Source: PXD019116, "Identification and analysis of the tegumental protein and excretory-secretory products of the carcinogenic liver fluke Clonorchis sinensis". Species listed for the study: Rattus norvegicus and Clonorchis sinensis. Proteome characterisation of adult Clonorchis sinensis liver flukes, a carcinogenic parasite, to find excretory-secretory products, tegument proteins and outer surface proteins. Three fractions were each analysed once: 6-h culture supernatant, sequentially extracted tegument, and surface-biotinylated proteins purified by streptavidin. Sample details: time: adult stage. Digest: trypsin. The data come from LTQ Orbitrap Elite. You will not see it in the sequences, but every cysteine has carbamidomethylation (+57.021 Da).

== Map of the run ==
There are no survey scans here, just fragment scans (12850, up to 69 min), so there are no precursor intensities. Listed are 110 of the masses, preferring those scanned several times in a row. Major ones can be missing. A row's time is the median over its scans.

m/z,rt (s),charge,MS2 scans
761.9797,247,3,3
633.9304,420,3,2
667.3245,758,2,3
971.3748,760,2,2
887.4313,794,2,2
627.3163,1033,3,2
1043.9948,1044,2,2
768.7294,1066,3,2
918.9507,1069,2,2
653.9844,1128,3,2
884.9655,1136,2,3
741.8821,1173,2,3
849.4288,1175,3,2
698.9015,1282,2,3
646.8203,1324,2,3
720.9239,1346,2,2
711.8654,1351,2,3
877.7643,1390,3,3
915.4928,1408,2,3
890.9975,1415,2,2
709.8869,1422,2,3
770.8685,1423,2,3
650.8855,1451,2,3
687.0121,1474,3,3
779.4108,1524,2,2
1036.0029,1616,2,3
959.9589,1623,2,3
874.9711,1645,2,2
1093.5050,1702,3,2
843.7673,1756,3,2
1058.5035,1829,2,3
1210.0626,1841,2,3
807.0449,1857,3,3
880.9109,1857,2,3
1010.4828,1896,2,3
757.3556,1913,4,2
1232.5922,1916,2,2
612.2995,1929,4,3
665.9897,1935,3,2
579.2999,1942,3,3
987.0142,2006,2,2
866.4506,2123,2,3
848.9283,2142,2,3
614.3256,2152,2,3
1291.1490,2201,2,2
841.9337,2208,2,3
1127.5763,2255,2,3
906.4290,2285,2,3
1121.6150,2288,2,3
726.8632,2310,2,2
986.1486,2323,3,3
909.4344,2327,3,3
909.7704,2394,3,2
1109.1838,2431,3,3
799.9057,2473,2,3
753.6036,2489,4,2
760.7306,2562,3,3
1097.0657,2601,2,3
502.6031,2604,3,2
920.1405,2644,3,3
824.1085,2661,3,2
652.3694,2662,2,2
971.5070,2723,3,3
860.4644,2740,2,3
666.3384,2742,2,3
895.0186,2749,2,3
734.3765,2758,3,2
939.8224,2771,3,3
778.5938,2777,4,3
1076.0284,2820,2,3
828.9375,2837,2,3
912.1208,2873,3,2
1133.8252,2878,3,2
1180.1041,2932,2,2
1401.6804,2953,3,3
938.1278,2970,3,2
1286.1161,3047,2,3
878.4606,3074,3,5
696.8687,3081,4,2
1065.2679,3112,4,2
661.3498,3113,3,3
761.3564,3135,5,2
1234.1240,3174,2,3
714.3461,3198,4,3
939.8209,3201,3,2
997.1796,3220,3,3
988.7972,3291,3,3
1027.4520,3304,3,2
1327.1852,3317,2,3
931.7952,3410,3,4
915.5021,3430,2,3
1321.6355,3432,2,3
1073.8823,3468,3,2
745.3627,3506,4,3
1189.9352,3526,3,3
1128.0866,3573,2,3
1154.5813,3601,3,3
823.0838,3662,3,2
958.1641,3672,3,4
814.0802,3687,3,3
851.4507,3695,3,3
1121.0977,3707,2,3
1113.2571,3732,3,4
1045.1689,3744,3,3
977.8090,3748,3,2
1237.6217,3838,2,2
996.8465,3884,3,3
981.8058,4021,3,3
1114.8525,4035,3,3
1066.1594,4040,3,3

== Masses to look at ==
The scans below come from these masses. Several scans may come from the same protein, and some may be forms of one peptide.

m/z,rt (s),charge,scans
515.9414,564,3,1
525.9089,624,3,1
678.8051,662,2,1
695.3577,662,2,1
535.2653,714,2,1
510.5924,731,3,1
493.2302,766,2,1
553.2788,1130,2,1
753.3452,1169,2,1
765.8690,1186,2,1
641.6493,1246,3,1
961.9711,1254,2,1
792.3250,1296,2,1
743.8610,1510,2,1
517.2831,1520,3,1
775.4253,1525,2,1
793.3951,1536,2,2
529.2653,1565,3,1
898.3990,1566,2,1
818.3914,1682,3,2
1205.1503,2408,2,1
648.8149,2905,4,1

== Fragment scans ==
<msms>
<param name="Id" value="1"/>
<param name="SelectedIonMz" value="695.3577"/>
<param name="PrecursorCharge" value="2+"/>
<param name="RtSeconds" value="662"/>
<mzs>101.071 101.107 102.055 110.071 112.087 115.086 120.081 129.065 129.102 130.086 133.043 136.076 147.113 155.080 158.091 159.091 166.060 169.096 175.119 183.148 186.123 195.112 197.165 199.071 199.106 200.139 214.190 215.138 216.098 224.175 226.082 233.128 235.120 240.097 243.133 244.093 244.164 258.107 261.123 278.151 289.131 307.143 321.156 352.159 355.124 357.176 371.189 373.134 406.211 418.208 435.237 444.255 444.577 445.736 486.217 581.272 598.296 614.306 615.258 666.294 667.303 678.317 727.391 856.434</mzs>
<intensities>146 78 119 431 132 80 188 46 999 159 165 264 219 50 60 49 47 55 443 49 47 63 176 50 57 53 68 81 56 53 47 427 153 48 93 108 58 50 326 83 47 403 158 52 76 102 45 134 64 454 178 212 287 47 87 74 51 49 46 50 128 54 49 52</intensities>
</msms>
Best match: KIENELEQVCK (prob. 90%)
Ions assigned:
* 129.10 = y1-H2O
* 307.14 = y2
* 147.11 = y1
* 133.04 = immonium C(cam)
* 130.09 = y1-NH3
* 101.07 = immonium Q
* 102.06 = immonium E
* 101.11 = a1
* 214.19 = a2
* 406.21 = y3
* 224.18 = b2-H2O
* 856.43 = b7
* 614.31 = b5
* 727.39 = b6
* 289.13 = y2-H2O

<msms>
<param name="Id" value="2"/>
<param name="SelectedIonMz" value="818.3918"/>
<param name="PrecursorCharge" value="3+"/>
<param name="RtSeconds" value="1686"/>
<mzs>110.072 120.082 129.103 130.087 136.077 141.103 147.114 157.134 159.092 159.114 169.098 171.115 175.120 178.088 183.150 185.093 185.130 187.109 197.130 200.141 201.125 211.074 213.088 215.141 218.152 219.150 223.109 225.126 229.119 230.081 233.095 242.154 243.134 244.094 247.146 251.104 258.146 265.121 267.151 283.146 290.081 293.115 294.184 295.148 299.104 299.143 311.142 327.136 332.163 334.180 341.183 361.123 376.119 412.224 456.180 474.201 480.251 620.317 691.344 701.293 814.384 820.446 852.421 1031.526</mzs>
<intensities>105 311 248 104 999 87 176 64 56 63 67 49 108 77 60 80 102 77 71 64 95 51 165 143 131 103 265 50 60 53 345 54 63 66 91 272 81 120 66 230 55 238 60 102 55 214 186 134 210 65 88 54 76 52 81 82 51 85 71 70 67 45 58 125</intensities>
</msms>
Best match: YSVFYYEIENNPDKACELAK (prob. 90%)
Ions assigned:
* 136.08 = immonium Y
* 233.10 = b2-H2O
* 120.08 = immonium F
* 251.10 = b2
* 223.11 = a2
* 129.10 = y1-H2O
* 293.12 = internal YE
* 283.15 = internal FY-CO
* 299.14 = internal YY-CO
* 332.16 = b3-H2O
* 311.14 = internal FY
* 147.11 = y1
* 213.09 = internal PD
* 215.14 = internal EI-CO
* 327.14 = internal YY
* 218.15 = y2
* 1031.53 = y9
* 265.12 = internal YE-CO
* 130.09 = y1-NH3
* 219.15 = internal VF-CO
* 185.13 = internal LA
* 201.13 = y2-NH3
* 247.15 = internal VF
* 341.18 = internal PDK
* 620.32 = y5
* 474.20 = internal ACEL
* 456.18 = internal YYE
* 185.09 = internal PD-CO
* 187.11 = internal SV
* 691.34 = y6
* 701.29 = internal PDKACE
* 169.10 = internal SV-H2O
* 244.09 = internal EN
* 334.18 = internal SVF
* 157.13 = internal LA-CO
* 200.14 = y2-H2O
* 159.11 = internal SV-CO
* 243.13 = internal EI
* 290.08 = internal CE
* 361.12 = internal ACE
* 412.22 = internal PDKA
* 225.13 = internal EI-H2O

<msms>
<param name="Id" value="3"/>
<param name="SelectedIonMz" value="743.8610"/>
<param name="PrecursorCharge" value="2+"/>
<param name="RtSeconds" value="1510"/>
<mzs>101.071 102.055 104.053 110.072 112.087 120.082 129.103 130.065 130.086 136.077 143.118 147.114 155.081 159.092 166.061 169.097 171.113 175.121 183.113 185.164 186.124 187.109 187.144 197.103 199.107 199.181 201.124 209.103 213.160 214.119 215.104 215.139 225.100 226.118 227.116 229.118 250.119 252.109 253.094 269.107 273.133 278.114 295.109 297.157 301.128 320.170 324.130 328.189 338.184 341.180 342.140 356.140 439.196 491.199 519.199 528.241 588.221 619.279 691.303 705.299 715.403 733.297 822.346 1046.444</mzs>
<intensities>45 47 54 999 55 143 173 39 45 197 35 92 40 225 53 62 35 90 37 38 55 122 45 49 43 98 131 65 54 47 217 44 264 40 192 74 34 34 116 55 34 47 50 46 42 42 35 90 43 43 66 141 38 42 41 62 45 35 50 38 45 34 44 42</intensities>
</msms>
Best match: VDLISHMYSVDHA (prob. 99%)
Ions assigned:
* 110.07 = immonium H
* 215.10 = b2
* 136.08 = immonium Y
* 227.12 = y2
* 356.14 = internal SHM
* 187.11 = a2
* 328.19 = b3
* 342.14 = y3
* 209.10 = y2-H2O
* 528.24 = y5
* 104.05 = immonium M
* 691.30 = y6
* 822.35 = y7
* 338.18 = internal ISH
* 320.17 = internal ISH-H2O
* 1046.44 = y9
* 439.20 = internal SVDH
* 324.13 = y3-H2O

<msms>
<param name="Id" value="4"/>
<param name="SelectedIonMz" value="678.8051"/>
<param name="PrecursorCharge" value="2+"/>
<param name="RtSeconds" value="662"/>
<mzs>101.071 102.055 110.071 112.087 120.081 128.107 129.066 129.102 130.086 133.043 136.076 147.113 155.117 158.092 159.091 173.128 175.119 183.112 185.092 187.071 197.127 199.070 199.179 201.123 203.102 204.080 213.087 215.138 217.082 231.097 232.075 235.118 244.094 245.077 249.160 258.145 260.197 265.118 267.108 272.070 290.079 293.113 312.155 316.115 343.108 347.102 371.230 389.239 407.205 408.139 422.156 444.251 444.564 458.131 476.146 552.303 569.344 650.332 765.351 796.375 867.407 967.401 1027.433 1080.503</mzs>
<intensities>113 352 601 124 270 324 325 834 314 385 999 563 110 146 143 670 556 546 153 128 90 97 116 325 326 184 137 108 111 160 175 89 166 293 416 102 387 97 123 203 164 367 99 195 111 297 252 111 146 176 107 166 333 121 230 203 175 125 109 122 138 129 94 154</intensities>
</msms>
Best match: VTECADEYEIK (prob. 99%)
Ions assigned:
* 136.08 = immonium Y
* 129.10 = y1-H2O
* 173.13 = a2
* 147.11 = y1
* 183.11 = b2-H2O
* 260.20 = y2
* 133.04 = immonium C(cam)
* 102.06 = immonium E
* 201.12 = b2
* 130.09 = y1-NH3
* 347.10 = internal CAD
* 371.23 = y3-H2O
* 476.15 = internal ECAD
* 552.30 = y4
* 316.12 = internal ADE
* 408.14 = internal DEY
* 867.41 = y7
* 796.38 = y6
* 389.24 = y3
* 422.16 = internal EYE
* 312.16 = b3-H2O
* 1027.43 = y8

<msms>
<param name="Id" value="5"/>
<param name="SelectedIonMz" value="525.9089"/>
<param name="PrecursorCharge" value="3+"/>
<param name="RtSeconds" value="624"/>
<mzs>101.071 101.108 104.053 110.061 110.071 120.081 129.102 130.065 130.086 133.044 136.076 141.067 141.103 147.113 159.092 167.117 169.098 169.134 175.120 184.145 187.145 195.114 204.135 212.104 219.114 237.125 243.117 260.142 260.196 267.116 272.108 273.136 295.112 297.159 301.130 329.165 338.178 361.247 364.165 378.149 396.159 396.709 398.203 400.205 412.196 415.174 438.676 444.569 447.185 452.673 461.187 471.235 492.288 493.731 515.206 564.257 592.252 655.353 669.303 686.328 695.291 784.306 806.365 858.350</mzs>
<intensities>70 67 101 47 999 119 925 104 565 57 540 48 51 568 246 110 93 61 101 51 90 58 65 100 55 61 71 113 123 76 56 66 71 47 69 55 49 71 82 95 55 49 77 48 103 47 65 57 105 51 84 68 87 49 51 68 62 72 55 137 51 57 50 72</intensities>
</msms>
Best match: unidentified

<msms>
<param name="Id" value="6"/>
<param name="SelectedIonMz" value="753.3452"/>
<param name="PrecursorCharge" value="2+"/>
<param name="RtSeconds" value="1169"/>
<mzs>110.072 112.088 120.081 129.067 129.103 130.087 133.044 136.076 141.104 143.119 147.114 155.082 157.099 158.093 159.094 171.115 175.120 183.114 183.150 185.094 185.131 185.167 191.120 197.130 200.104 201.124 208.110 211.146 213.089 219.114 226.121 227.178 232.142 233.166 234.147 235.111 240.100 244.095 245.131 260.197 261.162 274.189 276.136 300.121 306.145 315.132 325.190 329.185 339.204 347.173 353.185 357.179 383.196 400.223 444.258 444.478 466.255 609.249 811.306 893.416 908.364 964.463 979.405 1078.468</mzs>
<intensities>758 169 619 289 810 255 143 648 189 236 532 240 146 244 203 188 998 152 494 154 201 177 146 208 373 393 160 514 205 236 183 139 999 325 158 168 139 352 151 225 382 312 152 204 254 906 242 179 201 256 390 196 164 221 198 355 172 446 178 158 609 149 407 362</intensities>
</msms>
Best match: AGADIVAPSDMMDGR (prob. 99%)
Ions assigned:
* 232.14 = y2
* 175.12 = y1
* 315.13 = b4
* 908.36 = y8
* 609.25 = y5
* 979.41 = y9
* 200.10 = b3
* 1078.47 = y10
* 244.10 = internal GAD
* 129.07 = b2
* 347.17 = y3
* 158.09 = y1-NH3
* 300.12 = internal PSD
* 357.18 = internal GADI
* 811.31 = y7
* 112.09 = immonium R-NH3

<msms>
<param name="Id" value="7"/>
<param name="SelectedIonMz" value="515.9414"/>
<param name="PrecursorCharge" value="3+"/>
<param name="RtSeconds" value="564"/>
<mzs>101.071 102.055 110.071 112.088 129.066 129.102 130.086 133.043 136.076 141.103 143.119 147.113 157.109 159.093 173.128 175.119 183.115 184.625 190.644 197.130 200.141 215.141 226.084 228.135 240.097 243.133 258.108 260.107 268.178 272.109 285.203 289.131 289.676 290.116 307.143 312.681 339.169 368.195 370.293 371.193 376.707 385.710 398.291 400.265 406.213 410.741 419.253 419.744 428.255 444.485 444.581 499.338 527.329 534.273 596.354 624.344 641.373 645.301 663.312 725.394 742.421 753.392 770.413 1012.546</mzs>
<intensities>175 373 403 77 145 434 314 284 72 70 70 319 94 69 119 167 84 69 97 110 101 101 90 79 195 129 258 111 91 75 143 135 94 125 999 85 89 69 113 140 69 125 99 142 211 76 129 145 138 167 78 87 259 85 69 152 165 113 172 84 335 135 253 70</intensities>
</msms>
Compared with scan 1, this peptide measures about 156.10 Da heavier. Recurring here: that scan's y1, y2 and y3. Moved by the same mass: scan 1's b5 to 770.41 (b6 here), b7 to 1012.55 (b8 here).
Best match: RKIENELEQVCK (prob. 99%)
Ions assigned:
* 307.14 = y2
* 129.10 = y1-H2O
* 102.06 = immonium E
* 742.42 = a6
* 147.11 = y1
* 130.09 = y1-NH3
* 133.04 = immonium C(cam)
* 527.33 = b4
* 258.11 = internal EQ
* 770.41 = b6
* 406.21 = y3
* 240.10 = internal EQ-H2O
* 101.07 = immonium Q
* 663.31 = y5
* 641.37 = b5
* 624.34 = b5-NH3
* 285.20 = b2
* 371.19 = internal LEQ
* 753.39 = b6-NH3
* 289.13 = y2-H2O
* 243.13 = internal IE
* 290.12 = y2-NH3
* 385.71 = b6++
* 645.30 = y5-H2O
* 370.29 = a3
* 260.11 = internal VC
* 215.14 = internal IE-CO
* 398.29 = b3
* 190.64 = b3-H2O++
* 268.18 = b2-NH3
* 499.34 = a4
* 312.68 = b5-NH3++
* 534.27 = y4
* 228.14 = internal QV
* 112.09 = immonium R-NH3
* 1012.55 = b8
* 376.71 = b6-H2O++

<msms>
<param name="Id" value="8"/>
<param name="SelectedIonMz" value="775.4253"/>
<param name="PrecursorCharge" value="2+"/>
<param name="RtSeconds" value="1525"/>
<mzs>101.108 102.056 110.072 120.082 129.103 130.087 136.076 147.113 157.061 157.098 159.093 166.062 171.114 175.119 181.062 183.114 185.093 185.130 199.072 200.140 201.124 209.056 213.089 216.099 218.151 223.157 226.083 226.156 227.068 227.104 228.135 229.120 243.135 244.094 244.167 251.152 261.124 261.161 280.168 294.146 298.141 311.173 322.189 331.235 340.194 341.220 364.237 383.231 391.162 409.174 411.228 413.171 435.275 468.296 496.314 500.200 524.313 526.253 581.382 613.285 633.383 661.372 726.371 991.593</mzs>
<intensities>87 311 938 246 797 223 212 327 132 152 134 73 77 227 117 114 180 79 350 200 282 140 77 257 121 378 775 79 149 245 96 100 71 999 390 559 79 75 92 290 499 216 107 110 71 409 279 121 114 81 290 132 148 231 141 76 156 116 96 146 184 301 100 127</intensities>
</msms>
Best match: ENISDPEALLHIAK (prob. 99%)
Ions assigned:
* 244.09 = b2
* 110.07 = immonium H
* 129.10 = y1-H2O
* 226.08 = b2-H2O
* 298.14 = internal PEA
* 147.11 = y1
* 102.06 = a1
* 661.37 = internal PEALLH
* 411.23 = internal PEAL
* 201.12 = y2-NH3
* 364.24 = internal LLH
* 216.10 = a2
* 468.30 = y4
* 130.09 = y1-NH3
* 200.14 = y2-H2O
* 524.31 = internal PEALL
* 227.07 = b2-NH3
* 435.28 = internal ALLH
* 413.17 = internal DPEA
* 991.59 = y9
* 218.15 = y2
* 331.24 = y3
* 322.19 = internal HIA
* 581.38 = y5
* 101.11 = immonium K

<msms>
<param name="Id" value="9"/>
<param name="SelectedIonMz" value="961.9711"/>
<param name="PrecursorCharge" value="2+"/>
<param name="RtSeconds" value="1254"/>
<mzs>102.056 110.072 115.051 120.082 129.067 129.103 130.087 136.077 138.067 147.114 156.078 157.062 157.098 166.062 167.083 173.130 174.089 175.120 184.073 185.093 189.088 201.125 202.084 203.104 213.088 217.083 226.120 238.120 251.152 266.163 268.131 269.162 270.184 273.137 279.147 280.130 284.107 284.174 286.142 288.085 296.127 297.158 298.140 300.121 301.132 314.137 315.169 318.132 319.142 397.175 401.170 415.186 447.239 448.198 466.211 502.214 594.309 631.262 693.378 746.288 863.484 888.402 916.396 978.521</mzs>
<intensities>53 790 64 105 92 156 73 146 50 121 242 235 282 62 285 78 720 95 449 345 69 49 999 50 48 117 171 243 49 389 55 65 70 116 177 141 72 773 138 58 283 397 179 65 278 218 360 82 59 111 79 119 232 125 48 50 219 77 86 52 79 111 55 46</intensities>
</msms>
Best match: NSLPSETTDDGLVFYHK (prob. 99%)
Ions assigned:
* 202.08 = b2
* 110.07 = immonium H
* 284.17 = y2
* 174.09 = a2
* 184.07 = b2-H2O
* 297.16 = b3-H2O
* 266.16 = y2-H2O
* 315.17 = b3
* 185.09 = internal PS
* 167.08 = internal PS-H2O
* 296.13 = internal PSE-H2O
* 157.10 = internal PS-CO
* 301.13 = internal YH
* 447.24 = y3
* 594.31 = y4
* 314.14 = internal PSE
* 298.14 = b3-NH3
* 129.10 = y1-H2O
* 136.08 = immonium Y
* 286.14 = internal DGL
* 448.20 = internal FYH
* 147.11 = y1
* 415.19 = internal PSET
* 217.08 = internal SE
* 273.14 = internal YH-CO
* 120.08 = immonium F
* 693.38 = y5
* 318.13 = internal SET
* 863.48 = y7
* 401.17 = internal DDGL
* 173.13 = internal SL-CO
* 631.26 = internal PSETTD
* 130.09 = y1-NH3
* 270.18 = internal GLV
* 189.09 = internal SE-CO
* 300.12 = internal SET-H2O
* 288.09 = internal DDG
* 102.06 = immonium E
* 203.10 = internal TT
* 201.13 = internal SL
* 978.52 = y8

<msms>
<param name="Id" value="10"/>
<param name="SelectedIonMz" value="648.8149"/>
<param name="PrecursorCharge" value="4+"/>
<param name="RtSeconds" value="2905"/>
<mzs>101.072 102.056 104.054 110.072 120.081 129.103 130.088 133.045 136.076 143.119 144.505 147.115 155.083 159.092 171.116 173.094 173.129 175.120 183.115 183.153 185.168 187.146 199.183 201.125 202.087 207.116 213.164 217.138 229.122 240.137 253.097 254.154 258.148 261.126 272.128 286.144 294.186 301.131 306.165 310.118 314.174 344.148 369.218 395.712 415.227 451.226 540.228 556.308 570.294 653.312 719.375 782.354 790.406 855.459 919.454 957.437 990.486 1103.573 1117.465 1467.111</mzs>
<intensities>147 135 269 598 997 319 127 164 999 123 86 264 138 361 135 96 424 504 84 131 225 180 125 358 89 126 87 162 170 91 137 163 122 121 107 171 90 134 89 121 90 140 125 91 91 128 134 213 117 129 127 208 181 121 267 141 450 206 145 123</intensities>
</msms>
Best match: MVHN[Deamidated]GIEYGDMQLIAEAYHLMR (prob. 90%)
Ions assigned:
* 136.08 = immonium Y
* 110.07 = immonium H
* 175.12 = y1
* 990.49 = y8
* 104.05 = immonium M
* 919.45 = y7
* 556.31 = y4
* 782.35 = b7
* 1103.57 = y9
* 790.41 = y6
* 286.14 = internal N[Deamidated]GI
* 101.07 = immonium Q
* 1117.47 = b10
* 102.06 = immonium E
* 540.23 = b5
* 653.31 = b6
* 451.23 = y7-H2O++
* 719.38 = y5
* 310.12 = internal HN[Deamidated]G
* 272.13 = internal AEA
* 395.71 = y6++
* 314.17 = internal IAE
* 306.17 = y2

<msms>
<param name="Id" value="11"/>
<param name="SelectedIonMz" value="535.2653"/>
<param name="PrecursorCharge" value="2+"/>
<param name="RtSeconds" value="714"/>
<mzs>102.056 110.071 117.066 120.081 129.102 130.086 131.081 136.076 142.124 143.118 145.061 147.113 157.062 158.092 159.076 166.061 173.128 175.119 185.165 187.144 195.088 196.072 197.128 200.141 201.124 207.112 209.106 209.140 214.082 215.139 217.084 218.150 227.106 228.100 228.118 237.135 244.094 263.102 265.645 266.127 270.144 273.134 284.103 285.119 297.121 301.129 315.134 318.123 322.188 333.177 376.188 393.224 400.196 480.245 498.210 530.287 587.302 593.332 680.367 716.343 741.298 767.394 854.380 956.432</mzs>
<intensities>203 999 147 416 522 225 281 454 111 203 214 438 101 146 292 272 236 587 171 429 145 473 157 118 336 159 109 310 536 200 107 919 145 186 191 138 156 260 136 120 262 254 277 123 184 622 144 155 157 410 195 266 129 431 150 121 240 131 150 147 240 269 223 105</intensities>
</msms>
Best match: GSSASSIFDAK (prob. 99%)
Ions assigned:
* 218.15 = y2
* 214.08 = b3-H2O
* 129.10 = y1-H2O
* 147.11 = y1
* 480.25 = y4
* 120.08 = immonium F
* 333.18 = y3
* 201.12 = y2-NH3
* 767.39 = y7
* 130.09 = y1-NH3
* 145.06 = b2
* 376.19 = internal IFD
* 680.37 = y6
* 117.07 = a2
* 593.33 = y5
* 285.12 = b4-H2O
* 200.14 = y2-H2O

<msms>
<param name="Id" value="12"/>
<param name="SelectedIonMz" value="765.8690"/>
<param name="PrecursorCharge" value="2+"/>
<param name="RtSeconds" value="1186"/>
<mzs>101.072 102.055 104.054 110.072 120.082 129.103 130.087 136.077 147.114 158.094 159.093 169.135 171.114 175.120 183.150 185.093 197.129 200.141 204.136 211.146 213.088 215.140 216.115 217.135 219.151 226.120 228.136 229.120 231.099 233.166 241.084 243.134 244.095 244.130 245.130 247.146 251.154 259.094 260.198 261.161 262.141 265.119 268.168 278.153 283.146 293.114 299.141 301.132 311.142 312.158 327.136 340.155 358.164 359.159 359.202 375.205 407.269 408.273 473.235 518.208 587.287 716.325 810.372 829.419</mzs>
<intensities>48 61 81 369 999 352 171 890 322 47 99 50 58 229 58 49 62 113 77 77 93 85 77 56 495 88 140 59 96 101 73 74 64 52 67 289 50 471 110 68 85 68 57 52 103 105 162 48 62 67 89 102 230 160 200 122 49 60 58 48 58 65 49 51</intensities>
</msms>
Best match: VFYYEIENNPDK (prob. 99%)
Ions assigned:
* 120.08 = immonium F
* 136.08 = immonium Y
* 219.15 = a2
* 129.10 = y1-H2O
* 147.11 = y1
* 247.15 = b2
* 359.20 = y3
* 130.09 = y1-NH3
* 262.14 = y2
* 716.33 = y6
* 102.06 = immonium E
* 473.24 = y4
* 587.29 = y5
* 244.13 = y2-H2O
* 829.42 = y7

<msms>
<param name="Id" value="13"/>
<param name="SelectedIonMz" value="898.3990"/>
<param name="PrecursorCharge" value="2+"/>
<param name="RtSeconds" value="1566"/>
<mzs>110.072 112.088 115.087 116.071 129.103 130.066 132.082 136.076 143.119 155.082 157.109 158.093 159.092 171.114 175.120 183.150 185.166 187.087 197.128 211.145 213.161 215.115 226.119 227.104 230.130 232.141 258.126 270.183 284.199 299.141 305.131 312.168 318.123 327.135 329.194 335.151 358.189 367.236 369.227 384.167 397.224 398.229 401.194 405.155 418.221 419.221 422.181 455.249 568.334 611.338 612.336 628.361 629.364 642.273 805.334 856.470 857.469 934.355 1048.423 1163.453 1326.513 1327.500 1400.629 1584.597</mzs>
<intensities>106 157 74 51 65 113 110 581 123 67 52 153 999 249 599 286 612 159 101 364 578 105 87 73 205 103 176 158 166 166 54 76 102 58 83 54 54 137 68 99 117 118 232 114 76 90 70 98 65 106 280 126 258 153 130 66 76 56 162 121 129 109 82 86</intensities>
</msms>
Best match: LVAWYDNEYGYSCR (prob. 99%)
Ions assigned:
* 159.09 = immonium W
* 185.17 = a2
* 175.12 = y1
* 136.08 = immonium Y
* 213.16 = b2
* 171.11 = internal VA
* 230.13 = internal AW-CO
* 258.13 = internal AW
* 284.20 = b3
* 1048.42 = y8
* 112.09 = immonium R-NH3
* 158.09 = y1-NH3
* 642.27 = y5
* 805.33 = y6
* 1326.51 = y10
* 143.12 = internal VA-CO
* 1163.45 = y9
* 405.16 = y3-NH3
* 318.12 = y2-NH3
* 422.18 = y3
* 335.15 = y2
* 157.11 = y1-H2O

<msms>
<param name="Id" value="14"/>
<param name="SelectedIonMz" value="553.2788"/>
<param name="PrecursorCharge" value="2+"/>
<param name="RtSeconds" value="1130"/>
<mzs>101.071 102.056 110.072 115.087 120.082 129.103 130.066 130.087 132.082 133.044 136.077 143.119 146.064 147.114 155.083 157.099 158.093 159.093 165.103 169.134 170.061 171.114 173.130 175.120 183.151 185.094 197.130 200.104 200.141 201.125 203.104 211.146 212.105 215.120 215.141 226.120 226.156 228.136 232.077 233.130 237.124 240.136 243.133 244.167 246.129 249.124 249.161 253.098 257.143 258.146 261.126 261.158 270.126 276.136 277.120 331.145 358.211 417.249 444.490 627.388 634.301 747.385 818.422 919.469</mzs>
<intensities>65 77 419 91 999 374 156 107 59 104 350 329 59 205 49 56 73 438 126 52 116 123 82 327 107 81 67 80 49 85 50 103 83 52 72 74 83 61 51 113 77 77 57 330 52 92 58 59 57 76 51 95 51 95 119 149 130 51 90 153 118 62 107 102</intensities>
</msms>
Best match: WTAICGLER (prob. 99%)
Ions assigned:
* 159.09 = immonium W
* 175.12 = y1
* 634.30 = y5
* 818.42 = y7
* 133.04 = immonium C(cam)
* 919.47 = y8
* 102.06 = immonium E
* 158.09 = y1-NH3
* 747.39 = y6
* 417.25 = y3
* 270.13 = b2-H2O

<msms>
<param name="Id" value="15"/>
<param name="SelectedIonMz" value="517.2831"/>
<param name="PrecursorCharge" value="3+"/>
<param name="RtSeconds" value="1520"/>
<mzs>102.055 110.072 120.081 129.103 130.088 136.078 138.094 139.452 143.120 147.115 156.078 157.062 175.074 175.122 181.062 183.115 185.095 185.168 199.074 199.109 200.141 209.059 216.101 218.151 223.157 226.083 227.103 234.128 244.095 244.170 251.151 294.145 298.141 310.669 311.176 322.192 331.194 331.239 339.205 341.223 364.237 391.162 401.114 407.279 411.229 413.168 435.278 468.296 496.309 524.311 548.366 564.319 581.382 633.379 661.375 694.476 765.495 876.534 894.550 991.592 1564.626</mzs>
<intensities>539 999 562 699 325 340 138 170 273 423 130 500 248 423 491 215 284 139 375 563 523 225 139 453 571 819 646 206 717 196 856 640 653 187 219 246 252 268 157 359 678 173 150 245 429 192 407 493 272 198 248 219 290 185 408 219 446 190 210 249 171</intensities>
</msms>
Same neutral mass as scan 8, at another charge and at about the same time. Shared peaks include that scan's b2, y1, y2, y3, y4, y5 and y9.
Best match: ENISDPEALLHIAK (prob. 99%)
Ions assigned:
* 110.07 = immonium H
* 226.08 = b2-H2O
* 244.10 = b2
* 129.10 = y1-H2O
* 364.24 = internal LLH
* 298.14 = internal PEA
* 102.06 = a1
* 200.14 = y2-H2O
* 468.30 = y4
* 218.15 = y2
* 765.50 = y7
* 411.23 = internal PEAL
* 147.12 = y1
* 661.38 = internal PEALLH
* 435.28 = internal ALLH
* 130.09 = y1-NH3
* 581.38 = y5
* 496.31 = y9++
* 331.24 = y3
* 991.59 = y9
* 322.19 = internal HIA
* 694.48 = y6
* 894.55 = y8
* 524.31 = internal PEALL
* 413.17 = internal DPEA
* 876.53 = y8-H2O
* 216.10 = a2

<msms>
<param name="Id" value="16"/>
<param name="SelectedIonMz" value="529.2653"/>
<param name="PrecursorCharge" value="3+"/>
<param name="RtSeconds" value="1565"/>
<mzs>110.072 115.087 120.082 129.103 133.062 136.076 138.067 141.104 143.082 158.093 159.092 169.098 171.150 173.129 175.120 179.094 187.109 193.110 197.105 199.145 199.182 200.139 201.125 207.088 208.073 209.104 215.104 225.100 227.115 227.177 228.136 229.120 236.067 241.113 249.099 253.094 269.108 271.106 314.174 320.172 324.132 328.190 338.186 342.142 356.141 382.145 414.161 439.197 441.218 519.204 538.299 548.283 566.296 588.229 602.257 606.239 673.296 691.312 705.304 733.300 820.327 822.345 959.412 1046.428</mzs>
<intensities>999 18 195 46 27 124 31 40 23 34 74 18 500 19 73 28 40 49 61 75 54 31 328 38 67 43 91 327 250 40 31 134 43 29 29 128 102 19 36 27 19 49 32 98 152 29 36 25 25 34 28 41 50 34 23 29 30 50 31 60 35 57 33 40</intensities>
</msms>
Relative to scan 3, this peptide measures about 99.07 Da heavier. The peaks in common include that scan's y2, y3, y6, y7 and y9. Shifted by that mass: scan 3's b2 to 314.17 (b3 here).
Best match: VVDLISHMYSVDHA (prob. 99%)
Ions assigned:
* 110.07 = immonium H
* 171.15 = a2
* 201.13 = internal IS
* 225.10 = internal SH
* 227.12 = y2
* 356.14 = internal SHM
* 229.12 = internal DL
* 253.09 = internal DH
* 136.08 = immonium Y
* 269.11 = internal HM
* 342.14 = y3
* 215.10 = internal VD
* 199.15 = b2
* 197.11 = internal SH-CO
* 822.35 = y7
* 199.18 = internal LI-CO
* 691.31 = y6
* 328.19 = internal VDL
* 209.10 = y2-H2O
* 1046.43 = y9
* 187.11 = internal SV
* 227.18 = internal LI
* 207.09 = internal SH-H2O
* 314.17 = b3
* 519.20 = internal SHMY
* 959.41 = y8
* 338.19 = internal ISH
* 673.30 = y6-H2O
* 382.15 = internal MYS
* 241.11 = internal HM-CO
* 320.17 = internal ISH-H2O
* 441.22 = y4
* 439.20 = internal SVDH
* 324.13 = y3-H2O
* 173.13 = internal IS-CO
* 169.10 = internal SV-H2O

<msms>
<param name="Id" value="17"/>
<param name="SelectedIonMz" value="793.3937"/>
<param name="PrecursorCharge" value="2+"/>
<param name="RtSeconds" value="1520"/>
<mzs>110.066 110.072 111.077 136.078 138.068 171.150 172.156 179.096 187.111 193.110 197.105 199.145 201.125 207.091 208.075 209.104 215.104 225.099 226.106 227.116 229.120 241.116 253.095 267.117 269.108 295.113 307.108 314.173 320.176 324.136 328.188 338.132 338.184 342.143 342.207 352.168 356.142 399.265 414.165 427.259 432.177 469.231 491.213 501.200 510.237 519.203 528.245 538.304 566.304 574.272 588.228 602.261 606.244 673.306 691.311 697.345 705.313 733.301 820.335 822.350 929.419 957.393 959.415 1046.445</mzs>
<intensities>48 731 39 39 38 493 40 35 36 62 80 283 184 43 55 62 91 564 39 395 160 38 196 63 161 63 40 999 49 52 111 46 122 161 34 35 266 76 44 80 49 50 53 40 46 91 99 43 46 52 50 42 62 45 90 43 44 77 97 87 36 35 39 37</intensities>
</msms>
The same neutral mass as scan 16, at another charge. Recurring here: that scan's b2, b3, y2, y3, y6, y7, y8 and y9.
Best match: VVDLISHMYSVDHA (prob. 99%)
Ions assigned:
* 314.17 = b3
* 110.07 = immonium H
* 225.10 = internal SH
* 171.15 = a2
* 227.12 = y2
* 199.15 = b2
* 356.14 = internal SHM
* 253.10 = internal DH
* 201.13 = internal IS
* 342.14 = y3
* 269.11 = internal HM
* 229.12 = internal DL
* 338.18 = internal ISH
* 328.19 = internal VDL
* 528.25 = y5
* 215.10 = internal VD
* 519.20 = internal SHMY
* 691.31 = y6
* 822.35 = y7
* 197.11 = internal SH-CO
* 427.26 = b4
* 399.27 = a4
* 267.12 = internal MY-CO
* 295.11 = internal MY
* 209.10 = y2-H2O
* 324.14 = y3-H2O
* 320.18 = internal ISH-H2O
* 338.13 = internal SHM-H2O
* 510.24 = y5-H2O
* 207.09 = internal SH-H2O
* 172.16 = a2 iso1
* 111.08 = immonium H iso1
* 136.08 = immonium Y
* 959.42 = y8
* 241.12 = internal HM-CO
* 1046.45 = y9
* 187.11 = internal SV
* 342.21 = internal DLI

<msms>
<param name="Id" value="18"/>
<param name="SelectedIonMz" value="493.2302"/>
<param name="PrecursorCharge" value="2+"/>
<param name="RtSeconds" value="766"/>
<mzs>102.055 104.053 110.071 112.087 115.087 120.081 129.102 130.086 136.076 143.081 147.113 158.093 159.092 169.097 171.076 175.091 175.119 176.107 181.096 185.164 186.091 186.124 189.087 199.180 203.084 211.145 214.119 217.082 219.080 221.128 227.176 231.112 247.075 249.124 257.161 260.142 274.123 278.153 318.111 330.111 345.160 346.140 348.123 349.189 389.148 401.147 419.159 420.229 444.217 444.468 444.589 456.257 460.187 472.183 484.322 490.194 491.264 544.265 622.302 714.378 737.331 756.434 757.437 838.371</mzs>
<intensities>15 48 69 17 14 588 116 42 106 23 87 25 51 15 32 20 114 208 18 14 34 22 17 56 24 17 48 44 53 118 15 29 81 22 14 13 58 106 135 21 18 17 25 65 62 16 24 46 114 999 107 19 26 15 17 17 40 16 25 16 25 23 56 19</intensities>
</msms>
Best match: FTDMAAAMK (prob. 99%)
Ions assigned:
* 120.08 = immonium F
* 318.11 = internal DMA
* 221.13 = a2
* 129.10 = y1-H2O
* 278.15 = y2
* 147.11 = y1
* 349.19 = y3
* 389.15 = internal DMAA
* 274.12 = internal MAA
* 104.05 = immonium M
* 214.12 = internal AAA
* 420.23 = y4
* 130.09 = y1-NH3
* 491.26 = y5
* 231.11 = b2-H2O
* 737.33 = y7
* 348.12 = internal TDM
* 622.30 = y6
* 419.16 = internal TDMA
* 249.12 = b2
* 330.11 = internal TDM-H2O
* 838.37 = y8
* 345.16 = internal MAAA
* 346.14 = b3-H2O
* 260.14 = y2-H2O

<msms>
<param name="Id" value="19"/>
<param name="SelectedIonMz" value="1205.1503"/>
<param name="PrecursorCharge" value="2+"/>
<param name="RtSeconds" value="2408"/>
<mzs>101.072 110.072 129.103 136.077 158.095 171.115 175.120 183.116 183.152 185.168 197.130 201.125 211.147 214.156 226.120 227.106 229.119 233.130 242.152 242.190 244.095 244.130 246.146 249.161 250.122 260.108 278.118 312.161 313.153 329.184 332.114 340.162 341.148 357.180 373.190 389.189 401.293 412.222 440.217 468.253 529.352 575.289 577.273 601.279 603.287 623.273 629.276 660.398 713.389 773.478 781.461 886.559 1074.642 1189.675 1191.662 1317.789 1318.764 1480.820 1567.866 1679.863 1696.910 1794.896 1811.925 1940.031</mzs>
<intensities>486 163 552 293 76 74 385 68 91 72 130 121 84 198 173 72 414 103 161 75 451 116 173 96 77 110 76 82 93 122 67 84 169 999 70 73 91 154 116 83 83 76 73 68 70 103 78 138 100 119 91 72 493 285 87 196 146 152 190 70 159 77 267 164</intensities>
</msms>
Best match: LDQIKDESYKDSTLIMQLLR (prob. 99%)
Ions assigned:
* 357.18 = b3
* 1074.64 = y9
* 101.07 = immonium Q
* 244.10 = internal DQ
* 229.12 = b2
* 175.12 = y1
* 136.08 = immonium Y
* 1189.68 = y10
* 1811.93 = y15
* 214.16 = internal QI-CO
* 1567.87 = y13
* 1940.03 = y16
* 242.15 = internal QI
* 1696.91 = y14
* 1480.82 = y12
* 660.40 = y5
* 329.18 = a3
* 201.13 = a2
* 773.48 = y6
* 244.13 = internal KD
* 260.11 = internal MQ
* 713.39 = b6
* 401.29 = y3
* 529.35 = y4
* 1794.90 = y15-NH3
* 158.10 = y1-NH3
* 242.19 = internal IK
* 886.56 = y7
* 1679.86 = y14-NH3
* 332.11 = internal DES

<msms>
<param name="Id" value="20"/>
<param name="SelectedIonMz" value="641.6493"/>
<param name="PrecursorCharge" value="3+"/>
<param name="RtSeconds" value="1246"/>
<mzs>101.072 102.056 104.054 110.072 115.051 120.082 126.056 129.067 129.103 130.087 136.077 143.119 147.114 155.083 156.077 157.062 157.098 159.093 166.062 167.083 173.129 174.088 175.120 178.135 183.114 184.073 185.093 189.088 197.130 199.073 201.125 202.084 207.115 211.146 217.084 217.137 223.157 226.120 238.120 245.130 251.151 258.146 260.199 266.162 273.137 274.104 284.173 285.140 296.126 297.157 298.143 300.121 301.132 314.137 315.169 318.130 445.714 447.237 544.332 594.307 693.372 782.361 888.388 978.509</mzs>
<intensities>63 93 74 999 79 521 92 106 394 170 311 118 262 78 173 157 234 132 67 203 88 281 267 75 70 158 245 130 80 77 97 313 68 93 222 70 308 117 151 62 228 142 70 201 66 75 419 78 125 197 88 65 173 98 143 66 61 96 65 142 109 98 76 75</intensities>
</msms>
Same neutral mass as scan 9, at another charge and at about the same time. Recurring here: scan 9's b2, b3, y1, y2, y3, y4, y5 and y8.
Best match: NSLPSETTDDGLVFYHK (prob. 99%)
Ions assigned:
* 110.07 = immonium H
* 120.08 = immonium F
* 284.17 = y2
* 129.10 = y1-H2O
* 202.08 = b2
* 136.08 = immonium Y
* 174.09 = a2
* 147.11 = y1
* 185.09 = internal PS
* 157.10 = internal PS-CO
* 217.08 = internal SE
* 167.08 = internal PS-H2O
* 266.16 = y2-H2O
* 297.16 = b3-H2O
* 301.13 = internal YH
* 130.09 = y1-NH3
* 184.07 = b2-H2O
* 315.17 = b3
* 594.31 = y4
* 189.09 = internal SE-CO
* 296.13 = internal PSE-H2O
* 693.37 = y5
* 314.14 = internal PSE
* 201.13 = internal SL
* 447.24 = y3
* 211.15 = internal LP
* 102.06 = immonium E
* 173.13 = internal SL-CO
* 298.14 = b3-NH3
* 199.07 = internal SE-H2O
* 978.51 = y8
* 183.11 = internal SL-H2O
* 318.13 = internal SET
* 273.14 = internal YH-CO
* 300.12 = internal SET-H2O

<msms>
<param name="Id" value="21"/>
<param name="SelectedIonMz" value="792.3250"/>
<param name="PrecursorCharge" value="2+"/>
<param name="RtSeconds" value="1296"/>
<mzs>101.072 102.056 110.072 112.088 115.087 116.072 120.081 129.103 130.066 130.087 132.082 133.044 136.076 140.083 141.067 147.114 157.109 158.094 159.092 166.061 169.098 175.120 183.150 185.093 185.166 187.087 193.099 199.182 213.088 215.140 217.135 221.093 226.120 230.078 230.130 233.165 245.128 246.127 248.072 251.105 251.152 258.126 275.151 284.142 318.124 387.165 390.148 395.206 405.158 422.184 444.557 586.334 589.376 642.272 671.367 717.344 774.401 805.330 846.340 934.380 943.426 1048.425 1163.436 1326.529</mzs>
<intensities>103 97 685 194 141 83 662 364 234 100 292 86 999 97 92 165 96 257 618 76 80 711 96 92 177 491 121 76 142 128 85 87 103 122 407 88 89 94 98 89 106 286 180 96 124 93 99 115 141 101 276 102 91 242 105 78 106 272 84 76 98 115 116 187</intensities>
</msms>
Compared with scan 13, the neutral mass is about 212.15 Da lighter. Recurring here: that scan's y1, y3, y5, y6, y8, y9 and y10.
Best match: AWYDNEYGYSCR (prob. 99%)
Ions assigned:
* 136.08 = immonium Y
* 175.12 = y1
* 159.09 = immonium W
* 230.13 = a2
* 258.13 = b2
* 805.33 = y6
* 158.09 = y1-NH3
* 642.27 = y5
* 112.09 = immonium R-NH3
* 1326.53 = y10
* 405.16 = y3-NH3
* 318.12 = y2-NH3
* 1163.44 = y9
* 1048.43 = y8
* 422.18 = y3
* 102.06 = immonium E
* 157.11 = y1-H2O
* 133.04 = immonium C(cam)
* 934.38 = y7

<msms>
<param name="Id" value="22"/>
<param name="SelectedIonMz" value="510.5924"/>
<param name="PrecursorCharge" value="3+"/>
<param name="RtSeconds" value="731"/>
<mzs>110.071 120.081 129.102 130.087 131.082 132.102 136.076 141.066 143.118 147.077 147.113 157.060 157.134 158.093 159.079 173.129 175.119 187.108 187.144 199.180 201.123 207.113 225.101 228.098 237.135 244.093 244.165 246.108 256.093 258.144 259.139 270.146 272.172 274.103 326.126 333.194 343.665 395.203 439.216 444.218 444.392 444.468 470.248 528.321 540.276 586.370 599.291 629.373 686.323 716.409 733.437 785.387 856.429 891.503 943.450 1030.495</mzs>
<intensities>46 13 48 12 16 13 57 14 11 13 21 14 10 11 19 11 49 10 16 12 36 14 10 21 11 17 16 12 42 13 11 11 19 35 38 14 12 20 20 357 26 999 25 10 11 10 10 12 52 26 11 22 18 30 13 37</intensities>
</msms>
Best match: ASDLISSAVSEHSAR (prob. 99%)
Ions assigned:
* 686.32 = y6
* 175.12 = y1
* 110.07 = immonium H
* 256.09 = b3-H2O
* 1030.50 = y10
* 274.10 = b3
* 470.25 = y4
* 785.39 = y7
* 159.08 = b2
* 856.43 = y8
* 131.08 = a2
* 333.19 = y3
* 141.07 = b2-H2O
* 943.45 = y9
* 343.67 = y6++
* 246.11 = a3
* 158.09 = y1-NH3
* 599.29 = y5

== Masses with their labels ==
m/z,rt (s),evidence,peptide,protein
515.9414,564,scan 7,RKIENELEQVCK,14-3-3 class protein (A0A8T1LY20)
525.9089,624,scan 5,not assigned,-
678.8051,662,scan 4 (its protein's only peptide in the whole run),VTECADEYEIK,Tubulin-specific chaperone A (A0A8T1M730) (rests on one peptide)
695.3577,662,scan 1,KIENELEQVCK,14-3-3 class protein (A0A8T1LY20)
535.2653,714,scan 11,GSSASSIFDAK,Glyceraldehyde-3-phosphate dehydrogenase (A0A8T1MGG4)
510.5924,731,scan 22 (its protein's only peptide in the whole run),ASDLISSAVSEHSAR,omega-amidase (H2KP50) (rests on one peptide)
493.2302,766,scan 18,FTDMAAAMK,14-3-3 class protein (A0A8T1LY20)
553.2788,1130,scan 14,WTAICGLER,"6-phosphogluconate dehydrogenase, decarboxylating (A0A419Q2V6)"
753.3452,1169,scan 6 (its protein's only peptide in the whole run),AGADIVAPSDMMDGR,Delta-aminolevulinic acid dehydratase (G7YNC9) (rests on one peptide)
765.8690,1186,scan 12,VFYYEIENNPDK,14-3-3 class protein (A0A8T1LY20)
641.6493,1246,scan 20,NSLPSETTDDGLVFYHK,14-3-3 class protein (A0A8T1LY20)
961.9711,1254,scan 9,NSLPSETTDDGLVFYHK,14-3-3 class protein (A0A8T1LY20)
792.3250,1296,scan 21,AWYDNEYGYSCR,Glyceraldehyde-3-phosphate dehydrogenase (A0A8T1MGG4)
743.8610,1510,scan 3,VDLISHMYSVDHA,Glyceraldehyde-3-phosphate dehydrogenase (A0A8T1MGG4)
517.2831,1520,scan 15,ENISDPEALLHIAK,14-3-3 class protein (A0A8T1LY20)
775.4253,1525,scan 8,ENISDPEALLHIAK,14-3-3 class protein (A0A8T1LY20)
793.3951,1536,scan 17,VVDLISHMYSVDHA,Glyceraldehyde-3-phosphate dehydrogenase (A0A8T1MGG4)
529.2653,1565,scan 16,VVDLISHMYSVDHA,Glyceraldehyde-3-phosphate dehydrogenase (A0A8T1MGG4)
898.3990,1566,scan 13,LVAWYDNEYGYSCR,Glyceraldehyde-3-phosphate dehydrogenase (A0A8T1MGG4)
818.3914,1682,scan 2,YSVFYYEIENNPDKACELAK,14-3-3 class protein (A0A8T1LY20)
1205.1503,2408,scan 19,LDQIKDESYKDSTLIMQLLR,14-3-3 class protein (A0A8T1LY20)
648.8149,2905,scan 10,MVHN[Deamidated]GIEYGDMQLIAEAYHLMR,"6-phosphogluconate dehydrogenase, decarboxylating (A0A419Q2V6)"

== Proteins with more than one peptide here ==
- Scans 1, 2, 7, 8, 9, 12, 15, 18, 19 and 20: 8 peptides of 14-3-3 class protein (CSKR_109756, A0A8T1LY20). These scans cover residues 11-24, 32-40, 95-106, 115-131, 185-204 and 214-233 of its 247 residues.
- Scans 3, 11, 13, 16, 17 and 21: 5 peptides of Glyceraldehyde-3-phosphate dehydrogenase (CSKR_101937, A0A8T1MGG4). These scans cover residues 288-298 and 310-337 of its 337 residues.
- Scans 10 and 14: 2 peptides of 6-phosphogluconate dehydrogenase, decarboxylating (CSKR_102863, A0A419Q2V6). These scans cover residues 346-367 and 427-435 of its 643 residues.